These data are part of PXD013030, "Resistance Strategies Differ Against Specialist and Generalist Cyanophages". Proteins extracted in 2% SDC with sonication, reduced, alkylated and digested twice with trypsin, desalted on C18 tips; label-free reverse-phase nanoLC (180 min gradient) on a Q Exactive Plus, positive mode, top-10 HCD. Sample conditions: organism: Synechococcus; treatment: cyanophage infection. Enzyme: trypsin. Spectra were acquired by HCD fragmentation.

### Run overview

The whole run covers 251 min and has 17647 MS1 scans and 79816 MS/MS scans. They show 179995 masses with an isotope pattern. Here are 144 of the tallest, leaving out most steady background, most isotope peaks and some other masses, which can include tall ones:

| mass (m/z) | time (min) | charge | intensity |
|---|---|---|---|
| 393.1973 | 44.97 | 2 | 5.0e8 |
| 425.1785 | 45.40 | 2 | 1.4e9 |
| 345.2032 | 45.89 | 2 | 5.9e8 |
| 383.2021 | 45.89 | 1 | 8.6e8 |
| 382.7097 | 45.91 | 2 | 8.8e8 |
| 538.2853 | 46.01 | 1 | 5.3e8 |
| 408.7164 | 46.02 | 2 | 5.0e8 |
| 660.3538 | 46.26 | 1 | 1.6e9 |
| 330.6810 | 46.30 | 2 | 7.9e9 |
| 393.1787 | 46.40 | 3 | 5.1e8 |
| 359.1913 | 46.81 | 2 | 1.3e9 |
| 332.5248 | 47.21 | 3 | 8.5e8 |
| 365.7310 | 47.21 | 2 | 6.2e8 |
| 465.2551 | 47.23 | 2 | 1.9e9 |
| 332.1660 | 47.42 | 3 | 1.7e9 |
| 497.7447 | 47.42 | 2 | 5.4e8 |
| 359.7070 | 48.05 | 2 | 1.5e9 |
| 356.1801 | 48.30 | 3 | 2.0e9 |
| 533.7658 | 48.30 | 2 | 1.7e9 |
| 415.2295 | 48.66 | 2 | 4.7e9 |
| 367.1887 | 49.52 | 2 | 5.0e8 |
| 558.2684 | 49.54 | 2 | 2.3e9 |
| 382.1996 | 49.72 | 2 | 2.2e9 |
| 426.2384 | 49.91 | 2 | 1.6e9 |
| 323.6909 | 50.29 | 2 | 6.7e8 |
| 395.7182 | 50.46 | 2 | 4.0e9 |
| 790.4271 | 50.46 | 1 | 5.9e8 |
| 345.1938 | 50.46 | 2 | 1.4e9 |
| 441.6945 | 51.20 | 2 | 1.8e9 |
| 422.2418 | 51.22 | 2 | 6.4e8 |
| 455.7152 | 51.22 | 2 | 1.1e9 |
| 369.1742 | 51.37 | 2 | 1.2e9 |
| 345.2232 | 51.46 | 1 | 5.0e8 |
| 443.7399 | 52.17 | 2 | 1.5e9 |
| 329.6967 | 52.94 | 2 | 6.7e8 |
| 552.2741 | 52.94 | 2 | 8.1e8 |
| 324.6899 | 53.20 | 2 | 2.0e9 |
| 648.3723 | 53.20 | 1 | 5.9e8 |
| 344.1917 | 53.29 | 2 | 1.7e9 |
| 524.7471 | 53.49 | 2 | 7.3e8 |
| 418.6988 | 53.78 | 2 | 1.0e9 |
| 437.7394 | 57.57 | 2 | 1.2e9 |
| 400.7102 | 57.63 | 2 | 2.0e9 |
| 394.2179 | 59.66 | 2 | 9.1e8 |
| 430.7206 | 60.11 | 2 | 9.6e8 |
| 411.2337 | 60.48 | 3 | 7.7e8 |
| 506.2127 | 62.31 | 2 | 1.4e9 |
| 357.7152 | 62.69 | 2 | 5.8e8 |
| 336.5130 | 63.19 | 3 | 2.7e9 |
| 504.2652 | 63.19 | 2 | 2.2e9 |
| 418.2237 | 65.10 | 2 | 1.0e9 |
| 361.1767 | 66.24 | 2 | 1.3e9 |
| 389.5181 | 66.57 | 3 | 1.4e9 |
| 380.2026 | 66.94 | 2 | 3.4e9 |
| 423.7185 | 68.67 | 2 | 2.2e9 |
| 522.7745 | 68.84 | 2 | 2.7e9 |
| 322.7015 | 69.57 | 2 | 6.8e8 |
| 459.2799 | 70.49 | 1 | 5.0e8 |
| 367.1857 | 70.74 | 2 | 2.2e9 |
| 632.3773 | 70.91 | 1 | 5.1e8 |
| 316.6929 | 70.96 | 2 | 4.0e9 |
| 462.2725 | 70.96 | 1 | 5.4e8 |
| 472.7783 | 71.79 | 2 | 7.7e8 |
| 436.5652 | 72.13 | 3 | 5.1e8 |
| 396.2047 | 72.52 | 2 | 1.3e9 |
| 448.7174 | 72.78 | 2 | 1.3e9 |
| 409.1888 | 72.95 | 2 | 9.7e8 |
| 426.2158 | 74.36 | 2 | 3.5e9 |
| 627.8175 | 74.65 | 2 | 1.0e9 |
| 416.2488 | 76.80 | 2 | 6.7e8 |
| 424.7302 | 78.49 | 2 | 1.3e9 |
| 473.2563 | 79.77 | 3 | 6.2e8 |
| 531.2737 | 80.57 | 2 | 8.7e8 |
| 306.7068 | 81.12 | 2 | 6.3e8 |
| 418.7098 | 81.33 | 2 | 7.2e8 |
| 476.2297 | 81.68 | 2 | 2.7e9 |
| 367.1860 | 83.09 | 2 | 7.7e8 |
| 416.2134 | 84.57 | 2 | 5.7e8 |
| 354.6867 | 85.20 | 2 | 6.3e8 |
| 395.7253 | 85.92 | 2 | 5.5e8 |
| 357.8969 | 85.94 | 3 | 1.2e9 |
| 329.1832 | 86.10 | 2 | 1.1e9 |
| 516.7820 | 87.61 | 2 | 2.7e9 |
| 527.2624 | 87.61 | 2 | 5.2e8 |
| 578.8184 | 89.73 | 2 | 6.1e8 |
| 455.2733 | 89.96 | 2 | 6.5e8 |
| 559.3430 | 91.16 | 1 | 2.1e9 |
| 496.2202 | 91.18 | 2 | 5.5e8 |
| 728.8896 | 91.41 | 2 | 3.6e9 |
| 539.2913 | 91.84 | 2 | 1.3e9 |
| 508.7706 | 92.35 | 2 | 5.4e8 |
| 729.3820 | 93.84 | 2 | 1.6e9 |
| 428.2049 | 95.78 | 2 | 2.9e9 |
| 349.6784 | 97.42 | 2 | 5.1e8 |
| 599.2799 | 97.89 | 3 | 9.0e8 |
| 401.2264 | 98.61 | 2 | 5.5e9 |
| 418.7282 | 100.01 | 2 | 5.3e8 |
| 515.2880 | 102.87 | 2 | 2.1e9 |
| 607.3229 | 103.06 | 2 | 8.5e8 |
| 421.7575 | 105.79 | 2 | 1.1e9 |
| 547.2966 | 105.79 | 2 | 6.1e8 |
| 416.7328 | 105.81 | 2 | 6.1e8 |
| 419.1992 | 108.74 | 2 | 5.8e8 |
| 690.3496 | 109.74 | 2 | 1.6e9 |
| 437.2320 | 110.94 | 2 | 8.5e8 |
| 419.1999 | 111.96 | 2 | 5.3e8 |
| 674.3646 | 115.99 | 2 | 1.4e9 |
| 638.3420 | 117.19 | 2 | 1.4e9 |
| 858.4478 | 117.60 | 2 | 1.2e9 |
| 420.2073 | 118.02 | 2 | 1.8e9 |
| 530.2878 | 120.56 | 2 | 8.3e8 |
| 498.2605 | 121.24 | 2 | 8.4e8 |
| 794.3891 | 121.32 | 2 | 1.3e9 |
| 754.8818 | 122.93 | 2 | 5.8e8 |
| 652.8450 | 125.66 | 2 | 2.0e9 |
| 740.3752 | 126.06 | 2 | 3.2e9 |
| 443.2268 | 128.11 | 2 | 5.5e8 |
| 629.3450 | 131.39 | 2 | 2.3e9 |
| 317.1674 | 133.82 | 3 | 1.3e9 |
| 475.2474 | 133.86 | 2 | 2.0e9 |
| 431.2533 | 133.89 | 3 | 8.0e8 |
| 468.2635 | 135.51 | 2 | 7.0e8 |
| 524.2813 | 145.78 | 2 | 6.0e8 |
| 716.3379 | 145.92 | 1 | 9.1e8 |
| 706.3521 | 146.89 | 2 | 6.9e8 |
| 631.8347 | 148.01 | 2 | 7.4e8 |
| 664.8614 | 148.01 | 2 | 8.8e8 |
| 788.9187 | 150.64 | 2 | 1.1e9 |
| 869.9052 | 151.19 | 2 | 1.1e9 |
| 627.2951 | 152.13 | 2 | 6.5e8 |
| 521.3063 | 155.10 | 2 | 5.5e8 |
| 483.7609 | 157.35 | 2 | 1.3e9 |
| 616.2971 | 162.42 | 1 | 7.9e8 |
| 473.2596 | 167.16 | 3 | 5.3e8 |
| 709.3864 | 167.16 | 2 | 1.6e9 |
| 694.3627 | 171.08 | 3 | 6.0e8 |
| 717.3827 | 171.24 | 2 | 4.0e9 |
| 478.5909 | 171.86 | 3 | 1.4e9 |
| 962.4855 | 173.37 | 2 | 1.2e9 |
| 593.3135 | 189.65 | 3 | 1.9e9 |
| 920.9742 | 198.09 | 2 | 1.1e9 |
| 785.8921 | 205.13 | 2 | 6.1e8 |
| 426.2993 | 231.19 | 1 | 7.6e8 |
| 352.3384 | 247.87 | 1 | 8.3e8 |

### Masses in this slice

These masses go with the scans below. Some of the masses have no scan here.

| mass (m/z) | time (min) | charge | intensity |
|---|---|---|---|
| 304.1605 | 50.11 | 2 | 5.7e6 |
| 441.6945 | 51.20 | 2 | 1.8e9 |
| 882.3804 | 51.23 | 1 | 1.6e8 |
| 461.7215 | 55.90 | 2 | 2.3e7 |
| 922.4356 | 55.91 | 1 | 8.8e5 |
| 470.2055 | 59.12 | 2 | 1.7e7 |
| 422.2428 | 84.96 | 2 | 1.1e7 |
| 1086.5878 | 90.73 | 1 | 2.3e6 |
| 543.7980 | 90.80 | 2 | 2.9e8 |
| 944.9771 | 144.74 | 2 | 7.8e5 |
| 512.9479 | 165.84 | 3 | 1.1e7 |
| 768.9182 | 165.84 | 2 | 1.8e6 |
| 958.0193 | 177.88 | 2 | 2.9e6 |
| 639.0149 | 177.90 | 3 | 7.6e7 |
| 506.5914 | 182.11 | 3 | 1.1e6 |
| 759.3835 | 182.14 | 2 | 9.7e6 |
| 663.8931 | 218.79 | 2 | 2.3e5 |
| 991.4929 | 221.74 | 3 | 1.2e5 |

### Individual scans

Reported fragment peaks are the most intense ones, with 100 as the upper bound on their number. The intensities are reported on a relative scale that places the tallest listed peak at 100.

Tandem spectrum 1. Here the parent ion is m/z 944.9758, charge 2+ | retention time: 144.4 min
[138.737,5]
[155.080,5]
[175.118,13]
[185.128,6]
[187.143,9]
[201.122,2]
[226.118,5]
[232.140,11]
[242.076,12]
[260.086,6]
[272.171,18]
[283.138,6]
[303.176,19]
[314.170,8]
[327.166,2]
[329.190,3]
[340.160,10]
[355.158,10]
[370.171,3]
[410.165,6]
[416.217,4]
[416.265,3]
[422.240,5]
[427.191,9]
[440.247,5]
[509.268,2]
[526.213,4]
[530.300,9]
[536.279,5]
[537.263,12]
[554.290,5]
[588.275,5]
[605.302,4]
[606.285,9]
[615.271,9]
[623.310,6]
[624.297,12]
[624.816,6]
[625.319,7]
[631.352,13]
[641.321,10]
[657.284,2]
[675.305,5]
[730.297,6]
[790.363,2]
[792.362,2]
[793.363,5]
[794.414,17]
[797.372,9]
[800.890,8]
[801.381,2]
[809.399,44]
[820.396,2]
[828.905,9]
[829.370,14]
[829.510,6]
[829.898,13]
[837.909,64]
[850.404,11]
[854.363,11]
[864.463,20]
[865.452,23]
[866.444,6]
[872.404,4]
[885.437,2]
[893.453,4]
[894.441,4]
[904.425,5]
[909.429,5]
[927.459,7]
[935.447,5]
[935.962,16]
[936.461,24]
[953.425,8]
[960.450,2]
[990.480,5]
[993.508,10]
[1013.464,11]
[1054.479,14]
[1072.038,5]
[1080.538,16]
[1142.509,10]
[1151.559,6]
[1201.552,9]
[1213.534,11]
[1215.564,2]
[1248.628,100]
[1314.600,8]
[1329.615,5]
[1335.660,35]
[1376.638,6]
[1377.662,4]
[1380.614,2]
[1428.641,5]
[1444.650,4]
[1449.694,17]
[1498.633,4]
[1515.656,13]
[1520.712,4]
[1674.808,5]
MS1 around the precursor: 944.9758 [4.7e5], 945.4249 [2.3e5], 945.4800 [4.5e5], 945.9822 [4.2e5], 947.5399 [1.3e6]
Peak labels: 175.118 is y1, 232.140 is y2, 303.176 is y3, 416.265 is y4, 530.300 is y5, 631.352 is y6, 794.414 is y7, 865.452 is y8, 993.508 is y9, 1080.538 is y10, 1248.628 is y12, 624.816 is y12++, 1335.660 is y13, 1449.694 is y14, 809.399 is y16++, 1674.808 is y17, 837.909 is y17++, 894.441 is y18++, 440.247 is b5, 554.290 is b6, 641.321 is b7, 800.890 is y16-NH3++, 828.905 is y17-H2O++, 885.437 is y18-H2O++, 422.240 is b5-H2O, 536.279 is b6-H2O, 537.263 is b6-NH3, 623.310 is b7-H2O, 624.297 is b7-NH3, 187.143 is a2, 935.962 is precursor-H2O++, 936.461 is precursor-NH3++, 155.080 is internal GP, 185.128 is internal IA, 226.118 is internal GPA, 283.138 is internal PAN, 340.160 is internal GPAN, 370.171 is internal PANS, 625.319 is y12++ isotope
Top candidate: TLGPANSPASQAYTNIAGR - 99%

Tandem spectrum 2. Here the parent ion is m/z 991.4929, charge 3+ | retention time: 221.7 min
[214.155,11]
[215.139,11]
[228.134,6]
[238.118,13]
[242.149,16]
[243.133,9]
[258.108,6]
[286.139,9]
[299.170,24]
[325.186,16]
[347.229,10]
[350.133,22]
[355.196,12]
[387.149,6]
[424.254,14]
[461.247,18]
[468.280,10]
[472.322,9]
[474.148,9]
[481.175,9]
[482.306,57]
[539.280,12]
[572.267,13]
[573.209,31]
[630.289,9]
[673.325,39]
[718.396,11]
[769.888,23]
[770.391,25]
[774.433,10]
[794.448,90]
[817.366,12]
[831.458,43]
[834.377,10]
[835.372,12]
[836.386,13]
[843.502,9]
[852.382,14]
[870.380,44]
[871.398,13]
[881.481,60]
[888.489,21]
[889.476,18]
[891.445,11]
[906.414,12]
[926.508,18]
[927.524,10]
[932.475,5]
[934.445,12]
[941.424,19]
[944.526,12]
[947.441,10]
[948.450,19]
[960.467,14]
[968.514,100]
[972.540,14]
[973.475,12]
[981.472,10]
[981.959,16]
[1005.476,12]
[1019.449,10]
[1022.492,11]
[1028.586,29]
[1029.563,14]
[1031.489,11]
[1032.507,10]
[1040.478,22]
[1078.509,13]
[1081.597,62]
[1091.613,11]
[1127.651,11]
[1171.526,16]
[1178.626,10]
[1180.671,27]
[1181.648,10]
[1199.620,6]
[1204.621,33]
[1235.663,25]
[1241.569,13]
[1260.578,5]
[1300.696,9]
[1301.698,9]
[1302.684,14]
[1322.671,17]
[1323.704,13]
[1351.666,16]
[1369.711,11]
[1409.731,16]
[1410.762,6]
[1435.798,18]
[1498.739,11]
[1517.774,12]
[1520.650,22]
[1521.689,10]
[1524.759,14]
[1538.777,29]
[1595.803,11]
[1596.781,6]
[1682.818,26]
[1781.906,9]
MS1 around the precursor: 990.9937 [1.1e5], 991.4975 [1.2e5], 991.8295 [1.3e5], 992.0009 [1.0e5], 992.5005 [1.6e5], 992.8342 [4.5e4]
Peak labels: 482.306 is y4, 794.448 is y7, 881.481 is y8, 968.514 is y9, 1081.597 is y10, 1180.671 is y11, 1435.798 is y14, 718.396 is y14++, 387.149 is b4, 573.209 is b6, 870.380 is b9, 941.424 is b10, 1040.478 is b11, 286.139 is internal SPT, 350.133 is internal SFD, 355.196 is internal PSAV, 468.280 is internal PTVAV
Top candidate: VDGDGEPTVAVM(ox)SFDPSAVLSSPTNPPLR with an M+1 precursor - 90%

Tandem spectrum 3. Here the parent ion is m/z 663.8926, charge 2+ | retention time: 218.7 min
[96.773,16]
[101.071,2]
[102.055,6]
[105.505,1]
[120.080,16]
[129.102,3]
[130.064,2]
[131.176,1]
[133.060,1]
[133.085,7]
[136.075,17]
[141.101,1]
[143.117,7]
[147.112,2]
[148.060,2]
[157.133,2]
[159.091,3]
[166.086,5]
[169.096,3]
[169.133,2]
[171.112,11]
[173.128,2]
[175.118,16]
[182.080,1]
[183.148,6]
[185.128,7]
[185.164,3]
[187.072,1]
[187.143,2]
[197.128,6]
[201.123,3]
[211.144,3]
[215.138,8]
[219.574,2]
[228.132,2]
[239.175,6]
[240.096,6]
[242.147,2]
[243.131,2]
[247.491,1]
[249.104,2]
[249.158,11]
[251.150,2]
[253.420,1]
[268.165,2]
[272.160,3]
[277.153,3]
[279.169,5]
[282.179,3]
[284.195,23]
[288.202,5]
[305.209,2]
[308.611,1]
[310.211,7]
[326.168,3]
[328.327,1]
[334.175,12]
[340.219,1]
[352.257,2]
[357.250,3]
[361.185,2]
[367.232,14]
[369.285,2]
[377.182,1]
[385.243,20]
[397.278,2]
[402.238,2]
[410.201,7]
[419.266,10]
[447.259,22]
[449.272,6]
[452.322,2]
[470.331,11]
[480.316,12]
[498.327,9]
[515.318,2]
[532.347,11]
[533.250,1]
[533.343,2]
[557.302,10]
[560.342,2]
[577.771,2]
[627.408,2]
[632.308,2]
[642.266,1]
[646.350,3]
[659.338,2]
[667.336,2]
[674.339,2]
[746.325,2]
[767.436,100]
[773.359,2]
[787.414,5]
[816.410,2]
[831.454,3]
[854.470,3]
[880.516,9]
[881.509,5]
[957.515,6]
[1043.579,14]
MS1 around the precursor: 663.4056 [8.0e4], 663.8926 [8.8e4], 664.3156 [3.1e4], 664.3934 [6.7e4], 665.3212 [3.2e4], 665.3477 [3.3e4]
Peak labels: 175.118 is y1, 557.302 is y5, 767.436 is y7, 880.516 is y8, 1043.579 is y9, 171.112 is b2, 284.195 is b3, 447.259 is b4, 560.342 is b5, 143.117 is a2, 419.266 is a4, 532.347 is a5, 268.165 is internal IPG, 334.175 is internal GIY, 136.075 is Y immonium
Top candidate: LGIYIPIPGIDR - 98%

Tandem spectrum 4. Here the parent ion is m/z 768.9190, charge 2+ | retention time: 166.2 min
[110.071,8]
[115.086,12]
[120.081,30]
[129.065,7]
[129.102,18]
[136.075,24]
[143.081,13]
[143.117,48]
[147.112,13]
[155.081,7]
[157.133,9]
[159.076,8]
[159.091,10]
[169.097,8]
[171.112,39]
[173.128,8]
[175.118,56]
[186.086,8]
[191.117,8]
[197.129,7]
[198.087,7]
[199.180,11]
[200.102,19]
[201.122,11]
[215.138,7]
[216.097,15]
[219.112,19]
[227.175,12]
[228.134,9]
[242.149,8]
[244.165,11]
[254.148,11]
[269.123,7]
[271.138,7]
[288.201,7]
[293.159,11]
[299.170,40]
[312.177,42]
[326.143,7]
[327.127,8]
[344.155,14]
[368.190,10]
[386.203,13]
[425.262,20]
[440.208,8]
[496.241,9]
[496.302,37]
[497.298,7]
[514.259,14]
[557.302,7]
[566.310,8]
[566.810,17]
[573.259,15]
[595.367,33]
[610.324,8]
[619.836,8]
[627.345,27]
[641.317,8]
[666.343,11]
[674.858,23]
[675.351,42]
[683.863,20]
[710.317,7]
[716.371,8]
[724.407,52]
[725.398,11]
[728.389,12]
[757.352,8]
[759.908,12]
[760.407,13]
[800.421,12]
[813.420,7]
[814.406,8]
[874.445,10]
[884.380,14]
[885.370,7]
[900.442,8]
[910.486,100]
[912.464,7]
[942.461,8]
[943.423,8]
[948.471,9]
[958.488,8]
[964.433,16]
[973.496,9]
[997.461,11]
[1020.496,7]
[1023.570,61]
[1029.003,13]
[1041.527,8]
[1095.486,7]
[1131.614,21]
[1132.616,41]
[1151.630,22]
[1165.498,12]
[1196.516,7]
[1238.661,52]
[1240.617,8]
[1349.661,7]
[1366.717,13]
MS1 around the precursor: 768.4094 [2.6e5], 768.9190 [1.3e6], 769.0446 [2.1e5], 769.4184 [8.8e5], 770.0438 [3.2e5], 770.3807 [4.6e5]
Peak labels: 175.118 is y1, 312.177 is y2, 425.262 is y3, 496.302 is y4, 595.367 is y5, 724.407 is y6, 910.486 is y7, 1023.570 is y8, 1151.630 is y9, 1238.661 is y10, 619.836 is y10++, 1366.717 is y11, 683.863 is y11++, 171.112 is b2, 299.170 is b3, 386.203 is b4, 514.259 is b5, 627.345 is b6, 813.420 is b7, 942.461 is b8, 1041.527 is b9, 674.858 is y11-H2O++, 675.351 is y11-NH3++, 368.190 is b4-H2O, 610.324 is b6-NH3, 143.117 is a2, 759.908 is precursor-H2O++, 760.407 is precursor-NH3++, 198.087 is internal QS-H2O, 216.097 is internal QS, 228.134 is internal VQ, 242.149 is internal QL, 326.143 is internal QSQ-H2O, 344.155 is internal QSQ, 110.071 is H immonium, 159.091 is W immonium
Top candidate: AVQSQLWEVAIHR - 99%

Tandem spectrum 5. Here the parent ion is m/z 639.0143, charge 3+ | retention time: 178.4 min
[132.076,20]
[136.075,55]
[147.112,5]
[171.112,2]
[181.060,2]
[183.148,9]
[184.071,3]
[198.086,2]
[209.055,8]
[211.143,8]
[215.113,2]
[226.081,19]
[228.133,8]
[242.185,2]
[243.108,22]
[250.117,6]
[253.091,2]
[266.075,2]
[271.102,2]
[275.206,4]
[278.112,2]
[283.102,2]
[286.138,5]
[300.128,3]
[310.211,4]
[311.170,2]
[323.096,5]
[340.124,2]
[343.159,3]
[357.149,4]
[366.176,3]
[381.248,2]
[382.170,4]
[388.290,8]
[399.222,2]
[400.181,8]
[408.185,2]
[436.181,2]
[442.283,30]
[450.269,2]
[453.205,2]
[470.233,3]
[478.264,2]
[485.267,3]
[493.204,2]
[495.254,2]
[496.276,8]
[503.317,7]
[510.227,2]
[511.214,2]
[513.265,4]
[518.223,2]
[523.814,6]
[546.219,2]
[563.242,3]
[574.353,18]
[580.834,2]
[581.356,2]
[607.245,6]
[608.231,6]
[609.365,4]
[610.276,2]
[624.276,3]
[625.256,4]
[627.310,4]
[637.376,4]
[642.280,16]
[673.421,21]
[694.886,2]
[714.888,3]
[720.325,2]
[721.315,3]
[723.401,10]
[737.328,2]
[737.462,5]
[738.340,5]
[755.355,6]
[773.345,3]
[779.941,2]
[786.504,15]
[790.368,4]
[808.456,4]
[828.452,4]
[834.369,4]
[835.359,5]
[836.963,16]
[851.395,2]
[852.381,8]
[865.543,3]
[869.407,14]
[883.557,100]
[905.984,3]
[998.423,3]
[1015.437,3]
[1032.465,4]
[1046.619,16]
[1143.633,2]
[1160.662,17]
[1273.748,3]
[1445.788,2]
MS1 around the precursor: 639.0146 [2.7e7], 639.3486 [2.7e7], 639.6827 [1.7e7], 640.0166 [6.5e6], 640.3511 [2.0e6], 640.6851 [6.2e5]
Peak labels: 147.112 is y1, 275.206 is y2, 388.290 is y3, 503.317 is y4, 574.353 is y5, 673.421 is y6, 786.504 is y7, 883.557 is y8, 442.283 is y8++, 1046.619 is y9, 523.814 is y9++, 1160.662 is y10, 580.834 is y10++, 1273.748 is y11, 637.376 is y11++, 694.886 is y12++, 1445.788 is y13, 723.401 is y13++, 779.941 is y14++, 808.456 is y15++, 836.963 is y16++, 243.108 is b2, 300.128 is b3, 357.149 is b4, 470.233 is b5, 642.280 is b7, 869.407 is b9, 1032.465 is b10, 865.543 is y8-H2O, 1143.633 is y10-NH3, 714.888 is y13-NH3++, 828.452 is y16-NH3++, 226.081 is b2-NH3, 283.102 is b3-NH3, 340.124 is b4-NH3, 453.205 is b5-NH3, 510.227 is b6-NH3, 624.276 is b7-H2O, 625.256 is b7-NH3, 738.340 is b8-NH3, 851.395 is b9-H2O, 852.381 is b9-NH3, 1015.437 is b10-NH3, 215.113 is a2, 171.112 is internal GL, 183.148 is internal PL-CO, 211.143 is internal PL, 228.133 is internal IN, 242.185 is internal LK, 250.117 is internal NY-CO, 278.112 is internal NY, 286.138 is internal LGD, 310.211 is internal PLV, 343.159 is internal DIN, 381.248 is internal PLVA, 399.222 is internal LGDI, 400.181 is internal GDIN, 496.276 is internal PLVAD, 136.075 is Y immonium
Top candidate: NQGGLGDINYPLVADLKK - 99%

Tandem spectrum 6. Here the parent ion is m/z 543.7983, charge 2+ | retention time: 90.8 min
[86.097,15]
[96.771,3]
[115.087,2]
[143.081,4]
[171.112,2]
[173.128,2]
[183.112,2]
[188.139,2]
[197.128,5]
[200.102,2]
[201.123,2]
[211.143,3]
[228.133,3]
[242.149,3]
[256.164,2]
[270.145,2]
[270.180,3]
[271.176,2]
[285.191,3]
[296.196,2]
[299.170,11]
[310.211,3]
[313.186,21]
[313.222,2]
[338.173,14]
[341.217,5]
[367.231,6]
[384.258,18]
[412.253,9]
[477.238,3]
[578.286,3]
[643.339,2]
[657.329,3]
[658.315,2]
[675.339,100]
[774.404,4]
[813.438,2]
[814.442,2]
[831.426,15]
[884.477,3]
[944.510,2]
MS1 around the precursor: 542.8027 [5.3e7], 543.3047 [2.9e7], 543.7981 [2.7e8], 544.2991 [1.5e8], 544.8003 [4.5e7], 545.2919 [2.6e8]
Peak labels: 477.238 is y5, 578.286 is y6, 675.339 is y7, 338.173 is y7++, 774.404 is y8, 831.426 is y9, 944.510 is y10, 143.081 is b2, 256.164 is b3, 313.186 is b4, 412.253 is b5, 657.329 is y7-H2O, 658.315 is y7-NH3, 115.087 is a2, 285.191 is a4, 384.258 is a5, 171.112 is internal LG, 197.128 is internal VP, 242.149 is internal ALG, 270.180 is internal LGV, 341.217 is internal ALGV, 367.231 is internal LGVP, 86.097 is L/I immonium
Top candidate: AALGVPTGSASR - 99%

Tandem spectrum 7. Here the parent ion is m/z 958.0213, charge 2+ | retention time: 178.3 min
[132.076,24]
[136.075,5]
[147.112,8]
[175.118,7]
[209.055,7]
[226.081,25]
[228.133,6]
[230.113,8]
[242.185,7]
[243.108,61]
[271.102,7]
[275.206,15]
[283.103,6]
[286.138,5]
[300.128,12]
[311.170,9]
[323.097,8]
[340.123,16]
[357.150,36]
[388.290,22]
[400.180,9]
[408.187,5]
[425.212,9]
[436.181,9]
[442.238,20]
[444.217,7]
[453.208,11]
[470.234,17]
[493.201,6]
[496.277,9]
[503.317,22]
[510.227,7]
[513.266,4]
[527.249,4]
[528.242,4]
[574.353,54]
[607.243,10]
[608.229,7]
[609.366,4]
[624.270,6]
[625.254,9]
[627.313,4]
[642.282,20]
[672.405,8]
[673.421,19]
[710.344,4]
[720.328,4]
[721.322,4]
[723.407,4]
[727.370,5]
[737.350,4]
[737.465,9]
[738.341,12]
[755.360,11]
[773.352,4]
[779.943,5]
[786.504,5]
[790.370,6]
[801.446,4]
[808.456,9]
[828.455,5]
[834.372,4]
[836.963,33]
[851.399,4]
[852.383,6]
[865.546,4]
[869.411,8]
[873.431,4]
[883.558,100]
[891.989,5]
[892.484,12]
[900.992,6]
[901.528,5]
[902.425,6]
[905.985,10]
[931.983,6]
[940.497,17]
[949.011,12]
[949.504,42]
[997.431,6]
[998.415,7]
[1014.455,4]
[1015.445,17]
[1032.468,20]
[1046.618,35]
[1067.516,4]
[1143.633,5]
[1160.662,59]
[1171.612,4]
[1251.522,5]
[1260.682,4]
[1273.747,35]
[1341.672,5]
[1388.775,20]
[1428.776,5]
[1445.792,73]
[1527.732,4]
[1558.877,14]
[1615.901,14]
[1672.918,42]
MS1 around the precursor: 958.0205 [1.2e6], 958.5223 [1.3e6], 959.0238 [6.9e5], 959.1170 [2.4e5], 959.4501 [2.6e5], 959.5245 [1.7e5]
The same neutral mass as scan 5, at another charge and at about the same time. Shared peaks include scan 5's y9, y10, y11, y13, y13++, y14++, y15++ and y16++.
Peak labels: 147.112 is y1, 275.206 is y2, 388.290 is y3, 503.317 is y4, 574.353 is y5, 673.421 is y6, 786.504 is y7, 883.558 is y8, 1046.618 is y9, 1160.662 is y10, 1273.747 is y11, 1388.775 is y12, 1445.792 is y13, 723.407 is y13++, 1558.877 is y14, 779.943 is y14++, 1615.901 is y15, 808.456 is y15++, 1672.918 is y16, 836.963 is y16++, 900.992 is y17++, 243.108 is b2, 300.128 is b3, 357.150 is b4, 470.234 is b5, 642.282 is b7, 755.360 is b8, 869.411 is b9, 1032.468 is b10, 1341.672 is b13, 1527.732 is b15, 865.546 is y8-H2O, 1143.633 is y10-NH3, 1428.776 is y13-NH3, 828.455 is y16-NH3++, 891.989 is y17-H2O++, 892.484 is y17-NH3++, 226.081 is b2-NH3, 283.103 is b3-NH3, 340.123 is b4-NH3, 453.208 is b5-NH3, 510.227 is b6-NH3, 624.270 is b7-H2O, 625.254 is b7-NH3, 737.350 is b8-H2O, 738.341 is b8-NH3, 851.399 is b9-H2O, 852.383 is b9-NH3, 1014.455 is b10-H2O, 1015.445 is b10-NH3, 442.238 is a5, 727.370 is a8, 949.011 is precursor-H2O++, 949.504 is precursor-NH3++, 228.133 is internal IN, 242.185 is internal LK, 286.138 is internal LGD, 400.180 is internal GDIN, 496.277 is internal PLVAD, 136.075 is Y immonium
Top candidate: NQGGLGDINYPLVADLKK - 99%

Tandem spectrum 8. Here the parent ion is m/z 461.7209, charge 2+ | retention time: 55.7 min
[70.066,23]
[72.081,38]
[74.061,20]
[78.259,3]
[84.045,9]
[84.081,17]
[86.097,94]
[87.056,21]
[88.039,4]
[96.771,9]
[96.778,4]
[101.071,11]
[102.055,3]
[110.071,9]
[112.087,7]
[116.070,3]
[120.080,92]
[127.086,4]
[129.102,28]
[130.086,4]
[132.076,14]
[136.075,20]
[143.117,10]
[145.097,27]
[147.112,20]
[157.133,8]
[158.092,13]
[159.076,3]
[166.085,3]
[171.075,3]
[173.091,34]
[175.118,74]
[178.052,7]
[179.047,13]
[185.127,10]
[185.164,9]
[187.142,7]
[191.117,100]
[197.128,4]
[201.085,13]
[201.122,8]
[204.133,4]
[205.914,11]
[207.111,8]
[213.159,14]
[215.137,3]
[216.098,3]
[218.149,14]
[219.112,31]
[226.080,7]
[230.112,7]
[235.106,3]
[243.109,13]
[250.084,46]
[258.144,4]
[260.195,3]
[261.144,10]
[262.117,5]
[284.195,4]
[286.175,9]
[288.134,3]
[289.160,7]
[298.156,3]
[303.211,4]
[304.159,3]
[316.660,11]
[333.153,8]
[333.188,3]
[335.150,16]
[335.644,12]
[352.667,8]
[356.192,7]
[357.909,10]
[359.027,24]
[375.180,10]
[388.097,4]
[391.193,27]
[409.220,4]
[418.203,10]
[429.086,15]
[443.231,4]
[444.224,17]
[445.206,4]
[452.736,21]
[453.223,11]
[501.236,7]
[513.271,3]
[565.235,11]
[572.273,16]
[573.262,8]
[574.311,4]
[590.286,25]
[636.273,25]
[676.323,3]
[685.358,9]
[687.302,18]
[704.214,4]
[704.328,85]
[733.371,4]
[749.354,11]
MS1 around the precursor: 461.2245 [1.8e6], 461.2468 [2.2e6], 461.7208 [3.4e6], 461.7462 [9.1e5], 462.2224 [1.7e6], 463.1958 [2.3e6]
Peak labels: 175.118 is y1, 304.159 is y2, 391.193 is y3, 590.286 is y5, 704.328 is y6, 352.667 is y6++, 219.112 is b2, 333.153 is b3, 158.092 is y1-NH3, 444.224 is y4-H2O, 445.206 is y4-NH3, 572.273 is y5-H2O, 573.262 is y5-NH3, 687.302 is y6-NH3, 191.117 is a2, 84.045 is E-H2O immonium, 87.056 is N immonium, 101.071 is Q immonium, 102.055 is E immonium, 112.087 is R-NH3 immonium, 120.080 is F immonium
Top candidate: AFNQASER - 95%

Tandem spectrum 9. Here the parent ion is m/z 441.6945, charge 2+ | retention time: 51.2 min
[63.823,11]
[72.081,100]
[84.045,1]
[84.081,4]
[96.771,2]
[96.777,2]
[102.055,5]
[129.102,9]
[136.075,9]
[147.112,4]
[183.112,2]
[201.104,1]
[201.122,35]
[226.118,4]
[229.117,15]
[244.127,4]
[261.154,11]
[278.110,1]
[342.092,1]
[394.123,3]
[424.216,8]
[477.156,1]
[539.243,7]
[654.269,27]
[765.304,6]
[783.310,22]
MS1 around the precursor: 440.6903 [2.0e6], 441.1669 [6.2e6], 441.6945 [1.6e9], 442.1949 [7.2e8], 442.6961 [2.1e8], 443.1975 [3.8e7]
Peak labels: 147.112 is y1, 261.154 is y2, 424.216 is y3, 539.243 is y4, 654.269 is y5, 783.310 is y6, 229.117 is b2, 129.102 is y1-H2O, 244.127 is y2-NH3, 765.304 is y6-H2O, 201.122 is a2, 278.110 is internal YN, 394.123 is internal DDY, 72.081 is V immonium, 84.045 is E-H2O immonium, 84.081 is K-NH3 immonium, 102.055 is E immonium, 136.075 is Y immonium
Top candidate: VEDDYNK - 99%

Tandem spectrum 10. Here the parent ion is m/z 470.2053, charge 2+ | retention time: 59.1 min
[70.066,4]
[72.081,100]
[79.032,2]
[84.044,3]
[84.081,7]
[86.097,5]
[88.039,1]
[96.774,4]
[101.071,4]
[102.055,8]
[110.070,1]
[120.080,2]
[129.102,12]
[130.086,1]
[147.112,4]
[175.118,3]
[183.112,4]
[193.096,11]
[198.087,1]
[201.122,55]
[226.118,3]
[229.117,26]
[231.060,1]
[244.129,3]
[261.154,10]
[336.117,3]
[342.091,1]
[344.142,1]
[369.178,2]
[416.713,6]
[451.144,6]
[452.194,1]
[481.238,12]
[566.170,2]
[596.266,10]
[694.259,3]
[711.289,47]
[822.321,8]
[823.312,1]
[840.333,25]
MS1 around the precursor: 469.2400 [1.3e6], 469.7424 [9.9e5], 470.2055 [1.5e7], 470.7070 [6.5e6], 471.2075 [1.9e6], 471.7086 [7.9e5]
Peak labels: 147.112 is y1, 261.154 is y2, 596.266 is y4, 711.289 is y5, 840.333 is y6, 229.117 is b2, 344.142 is b3, 129.102 is y1-H2O, 130.086 is y1-NH3, 244.129 is y2-NH3, 694.259 is y5-NH3, 822.321 is y6-H2O, 823.312 is y6-NH3, 201.122 is a2, 336.117 is internal D(cam)Y, 451.144 is internal DD(cam)Y, 72.081 is V immonium, 84.044 is E-H2O immonium, 84.081 is K-NH3 immonium, 88.039 is D immonium, 102.055 is E immonium
Top candidate: VEDD(cam)YNK - 35%

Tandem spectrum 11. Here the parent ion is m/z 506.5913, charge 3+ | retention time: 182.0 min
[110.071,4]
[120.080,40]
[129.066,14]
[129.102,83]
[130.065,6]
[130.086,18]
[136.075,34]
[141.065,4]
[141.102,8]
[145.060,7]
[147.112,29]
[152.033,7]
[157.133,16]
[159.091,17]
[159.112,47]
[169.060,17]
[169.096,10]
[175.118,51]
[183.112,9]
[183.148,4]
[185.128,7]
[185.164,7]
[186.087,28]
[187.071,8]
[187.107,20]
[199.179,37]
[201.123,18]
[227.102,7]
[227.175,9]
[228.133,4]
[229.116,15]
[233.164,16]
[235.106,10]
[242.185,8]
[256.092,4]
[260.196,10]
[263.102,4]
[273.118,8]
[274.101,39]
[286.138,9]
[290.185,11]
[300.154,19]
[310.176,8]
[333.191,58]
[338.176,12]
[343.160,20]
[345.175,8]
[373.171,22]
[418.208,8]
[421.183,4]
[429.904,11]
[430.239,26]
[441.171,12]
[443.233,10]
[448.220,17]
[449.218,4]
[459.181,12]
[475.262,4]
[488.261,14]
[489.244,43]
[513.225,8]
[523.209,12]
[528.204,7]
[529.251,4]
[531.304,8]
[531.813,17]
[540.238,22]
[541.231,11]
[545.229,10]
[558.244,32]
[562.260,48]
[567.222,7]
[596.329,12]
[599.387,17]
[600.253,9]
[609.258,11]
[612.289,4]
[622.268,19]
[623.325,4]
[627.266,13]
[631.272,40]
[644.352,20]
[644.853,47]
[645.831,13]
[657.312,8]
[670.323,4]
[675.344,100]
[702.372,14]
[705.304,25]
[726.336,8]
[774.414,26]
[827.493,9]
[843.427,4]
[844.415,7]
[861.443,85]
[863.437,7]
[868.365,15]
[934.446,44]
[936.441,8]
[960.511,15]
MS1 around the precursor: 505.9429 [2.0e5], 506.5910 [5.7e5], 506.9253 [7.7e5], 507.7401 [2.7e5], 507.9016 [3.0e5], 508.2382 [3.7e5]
Peak labels: 147.112 is y1, 333.191 is y2, 448.220 is y3, 562.260 is y4, 675.344 is y5, 338.176 is y5++, 774.414 is y6, 861.443 is y7, 960.511 is y8, 623.325 is y11++, 186.087 is b2, 273.118 is b3, 459.181 is b5, 558.244 is b6, 657.312 is b7, 129.102 is y1-H2O, 130.086 is y1-NH3, 545.229 is y4-NH3, 844.415 is y7-NH3, 169.060 is b2-NH3, 256.092 is b3-NH3, 441.171 is b5-H2O, 540.238 is b6-H2O, 726.336 is b8-H2O, 274.101 is internal SGE, 286.138 is internal GEV, 343.160 is internal LND, 373.171 is internal SGEV, 159.091 is W immonium
Top candidate: GQSGEVVSVLNDWK - 99%

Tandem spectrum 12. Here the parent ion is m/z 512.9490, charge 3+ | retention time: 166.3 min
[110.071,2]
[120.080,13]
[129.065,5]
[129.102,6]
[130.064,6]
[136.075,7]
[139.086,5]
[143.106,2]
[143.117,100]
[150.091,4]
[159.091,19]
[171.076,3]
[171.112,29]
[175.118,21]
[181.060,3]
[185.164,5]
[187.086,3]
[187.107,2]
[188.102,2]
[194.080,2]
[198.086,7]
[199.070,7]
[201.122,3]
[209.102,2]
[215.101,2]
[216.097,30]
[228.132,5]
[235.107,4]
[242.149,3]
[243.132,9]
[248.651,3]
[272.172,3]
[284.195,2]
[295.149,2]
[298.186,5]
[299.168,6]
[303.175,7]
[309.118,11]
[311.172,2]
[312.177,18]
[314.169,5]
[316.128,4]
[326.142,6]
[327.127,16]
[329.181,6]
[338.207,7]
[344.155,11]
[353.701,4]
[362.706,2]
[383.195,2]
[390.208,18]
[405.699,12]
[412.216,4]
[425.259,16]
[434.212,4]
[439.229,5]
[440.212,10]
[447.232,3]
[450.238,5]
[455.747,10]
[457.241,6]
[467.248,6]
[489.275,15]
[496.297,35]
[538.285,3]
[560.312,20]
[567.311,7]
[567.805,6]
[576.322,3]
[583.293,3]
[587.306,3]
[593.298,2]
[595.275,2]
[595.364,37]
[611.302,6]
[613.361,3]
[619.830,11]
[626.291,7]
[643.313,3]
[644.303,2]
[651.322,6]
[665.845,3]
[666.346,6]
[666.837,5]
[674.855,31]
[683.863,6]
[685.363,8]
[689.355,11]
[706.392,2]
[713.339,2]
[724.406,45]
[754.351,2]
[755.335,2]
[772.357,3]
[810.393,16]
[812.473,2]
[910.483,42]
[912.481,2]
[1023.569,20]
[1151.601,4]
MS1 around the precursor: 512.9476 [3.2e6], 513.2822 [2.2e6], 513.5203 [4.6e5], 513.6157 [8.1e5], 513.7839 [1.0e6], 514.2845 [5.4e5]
Same neutral mass as scan 4, in a different charge state and at about the same time. Recurring here: that scan's y3, y4, y5, y6, y7, y8, y10++ and y11++.
Peak labels: 175.118 is y1, 312.177 is y2, 425.259 is y3, 496.297 is y4, 248.651 is y4++, 595.364 is y5, 298.186 is y5++, 724.406 is y6, 362.706 is y6++, 910.483 is y7, 455.747 is y7++, 1023.569 is y8, 576.322 is y9++, 619.830 is y10++, 683.863 is y11++, 171.112 is b2, 299.168 is b3, 295.149 is y2-NH3, 706.392 is y6-H2O, 353.701 is y6-H2O++, 447.232 is y7-NH3++, 567.311 is y9-H2O++, 567.805 is y9-NH3++, 674.855 is y11-H2O++, 143.117 is a2, 188.102 is internal QS-CO, 198.086 is internal QS-H2O, 216.097 is internal QS, 228.132 is internal VQ, 242.149 is internal QL, 284.195 is internal VAI, 311.172 is internal SQL-H2O, 316.128 is internal WE, 326.142 is internal QSQ-H2O, 329.181 is internal SQL, 344.155 is internal QSQ, 457.241 is internal QSQL, 110.071 is H immonium, 159.091 is W immonium
Top candidate: AVQSQLWEVAIHR - 99%

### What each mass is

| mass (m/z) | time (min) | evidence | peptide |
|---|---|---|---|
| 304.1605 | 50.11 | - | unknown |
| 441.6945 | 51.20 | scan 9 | VEDDYNK |
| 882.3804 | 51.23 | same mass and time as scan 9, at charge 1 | VEDDYNK |
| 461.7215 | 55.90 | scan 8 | AFNQASER |
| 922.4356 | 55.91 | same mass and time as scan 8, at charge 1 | AFNQASER |
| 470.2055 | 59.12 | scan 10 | VEDD(cam)YNK (only a guess) |
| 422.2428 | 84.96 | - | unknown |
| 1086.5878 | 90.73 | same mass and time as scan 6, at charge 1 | AALGVPTGSASR |
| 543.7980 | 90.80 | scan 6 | AALGVPTGSASR |
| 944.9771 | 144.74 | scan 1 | TLGPANSPASQAYTNIAGR |
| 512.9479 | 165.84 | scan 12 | AVQSQLWEVAIHR |
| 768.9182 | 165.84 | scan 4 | AVQSQLWEVAIHR |
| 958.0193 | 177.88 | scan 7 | NQGGLGDINYPLVADLKK |
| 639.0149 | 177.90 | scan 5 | NQGGLGDINYPLVADLKK |
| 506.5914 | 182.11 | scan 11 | GQSGEVVSVLNDWK |
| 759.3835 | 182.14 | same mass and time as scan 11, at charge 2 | GQSGEVVSVLNDWK |
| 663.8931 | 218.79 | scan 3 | LGIYIPIPGIDR |
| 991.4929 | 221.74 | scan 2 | VDGDGEPTVAVM(ox)SFDPSAVLSSPTNPPLR with an M+1 precursor |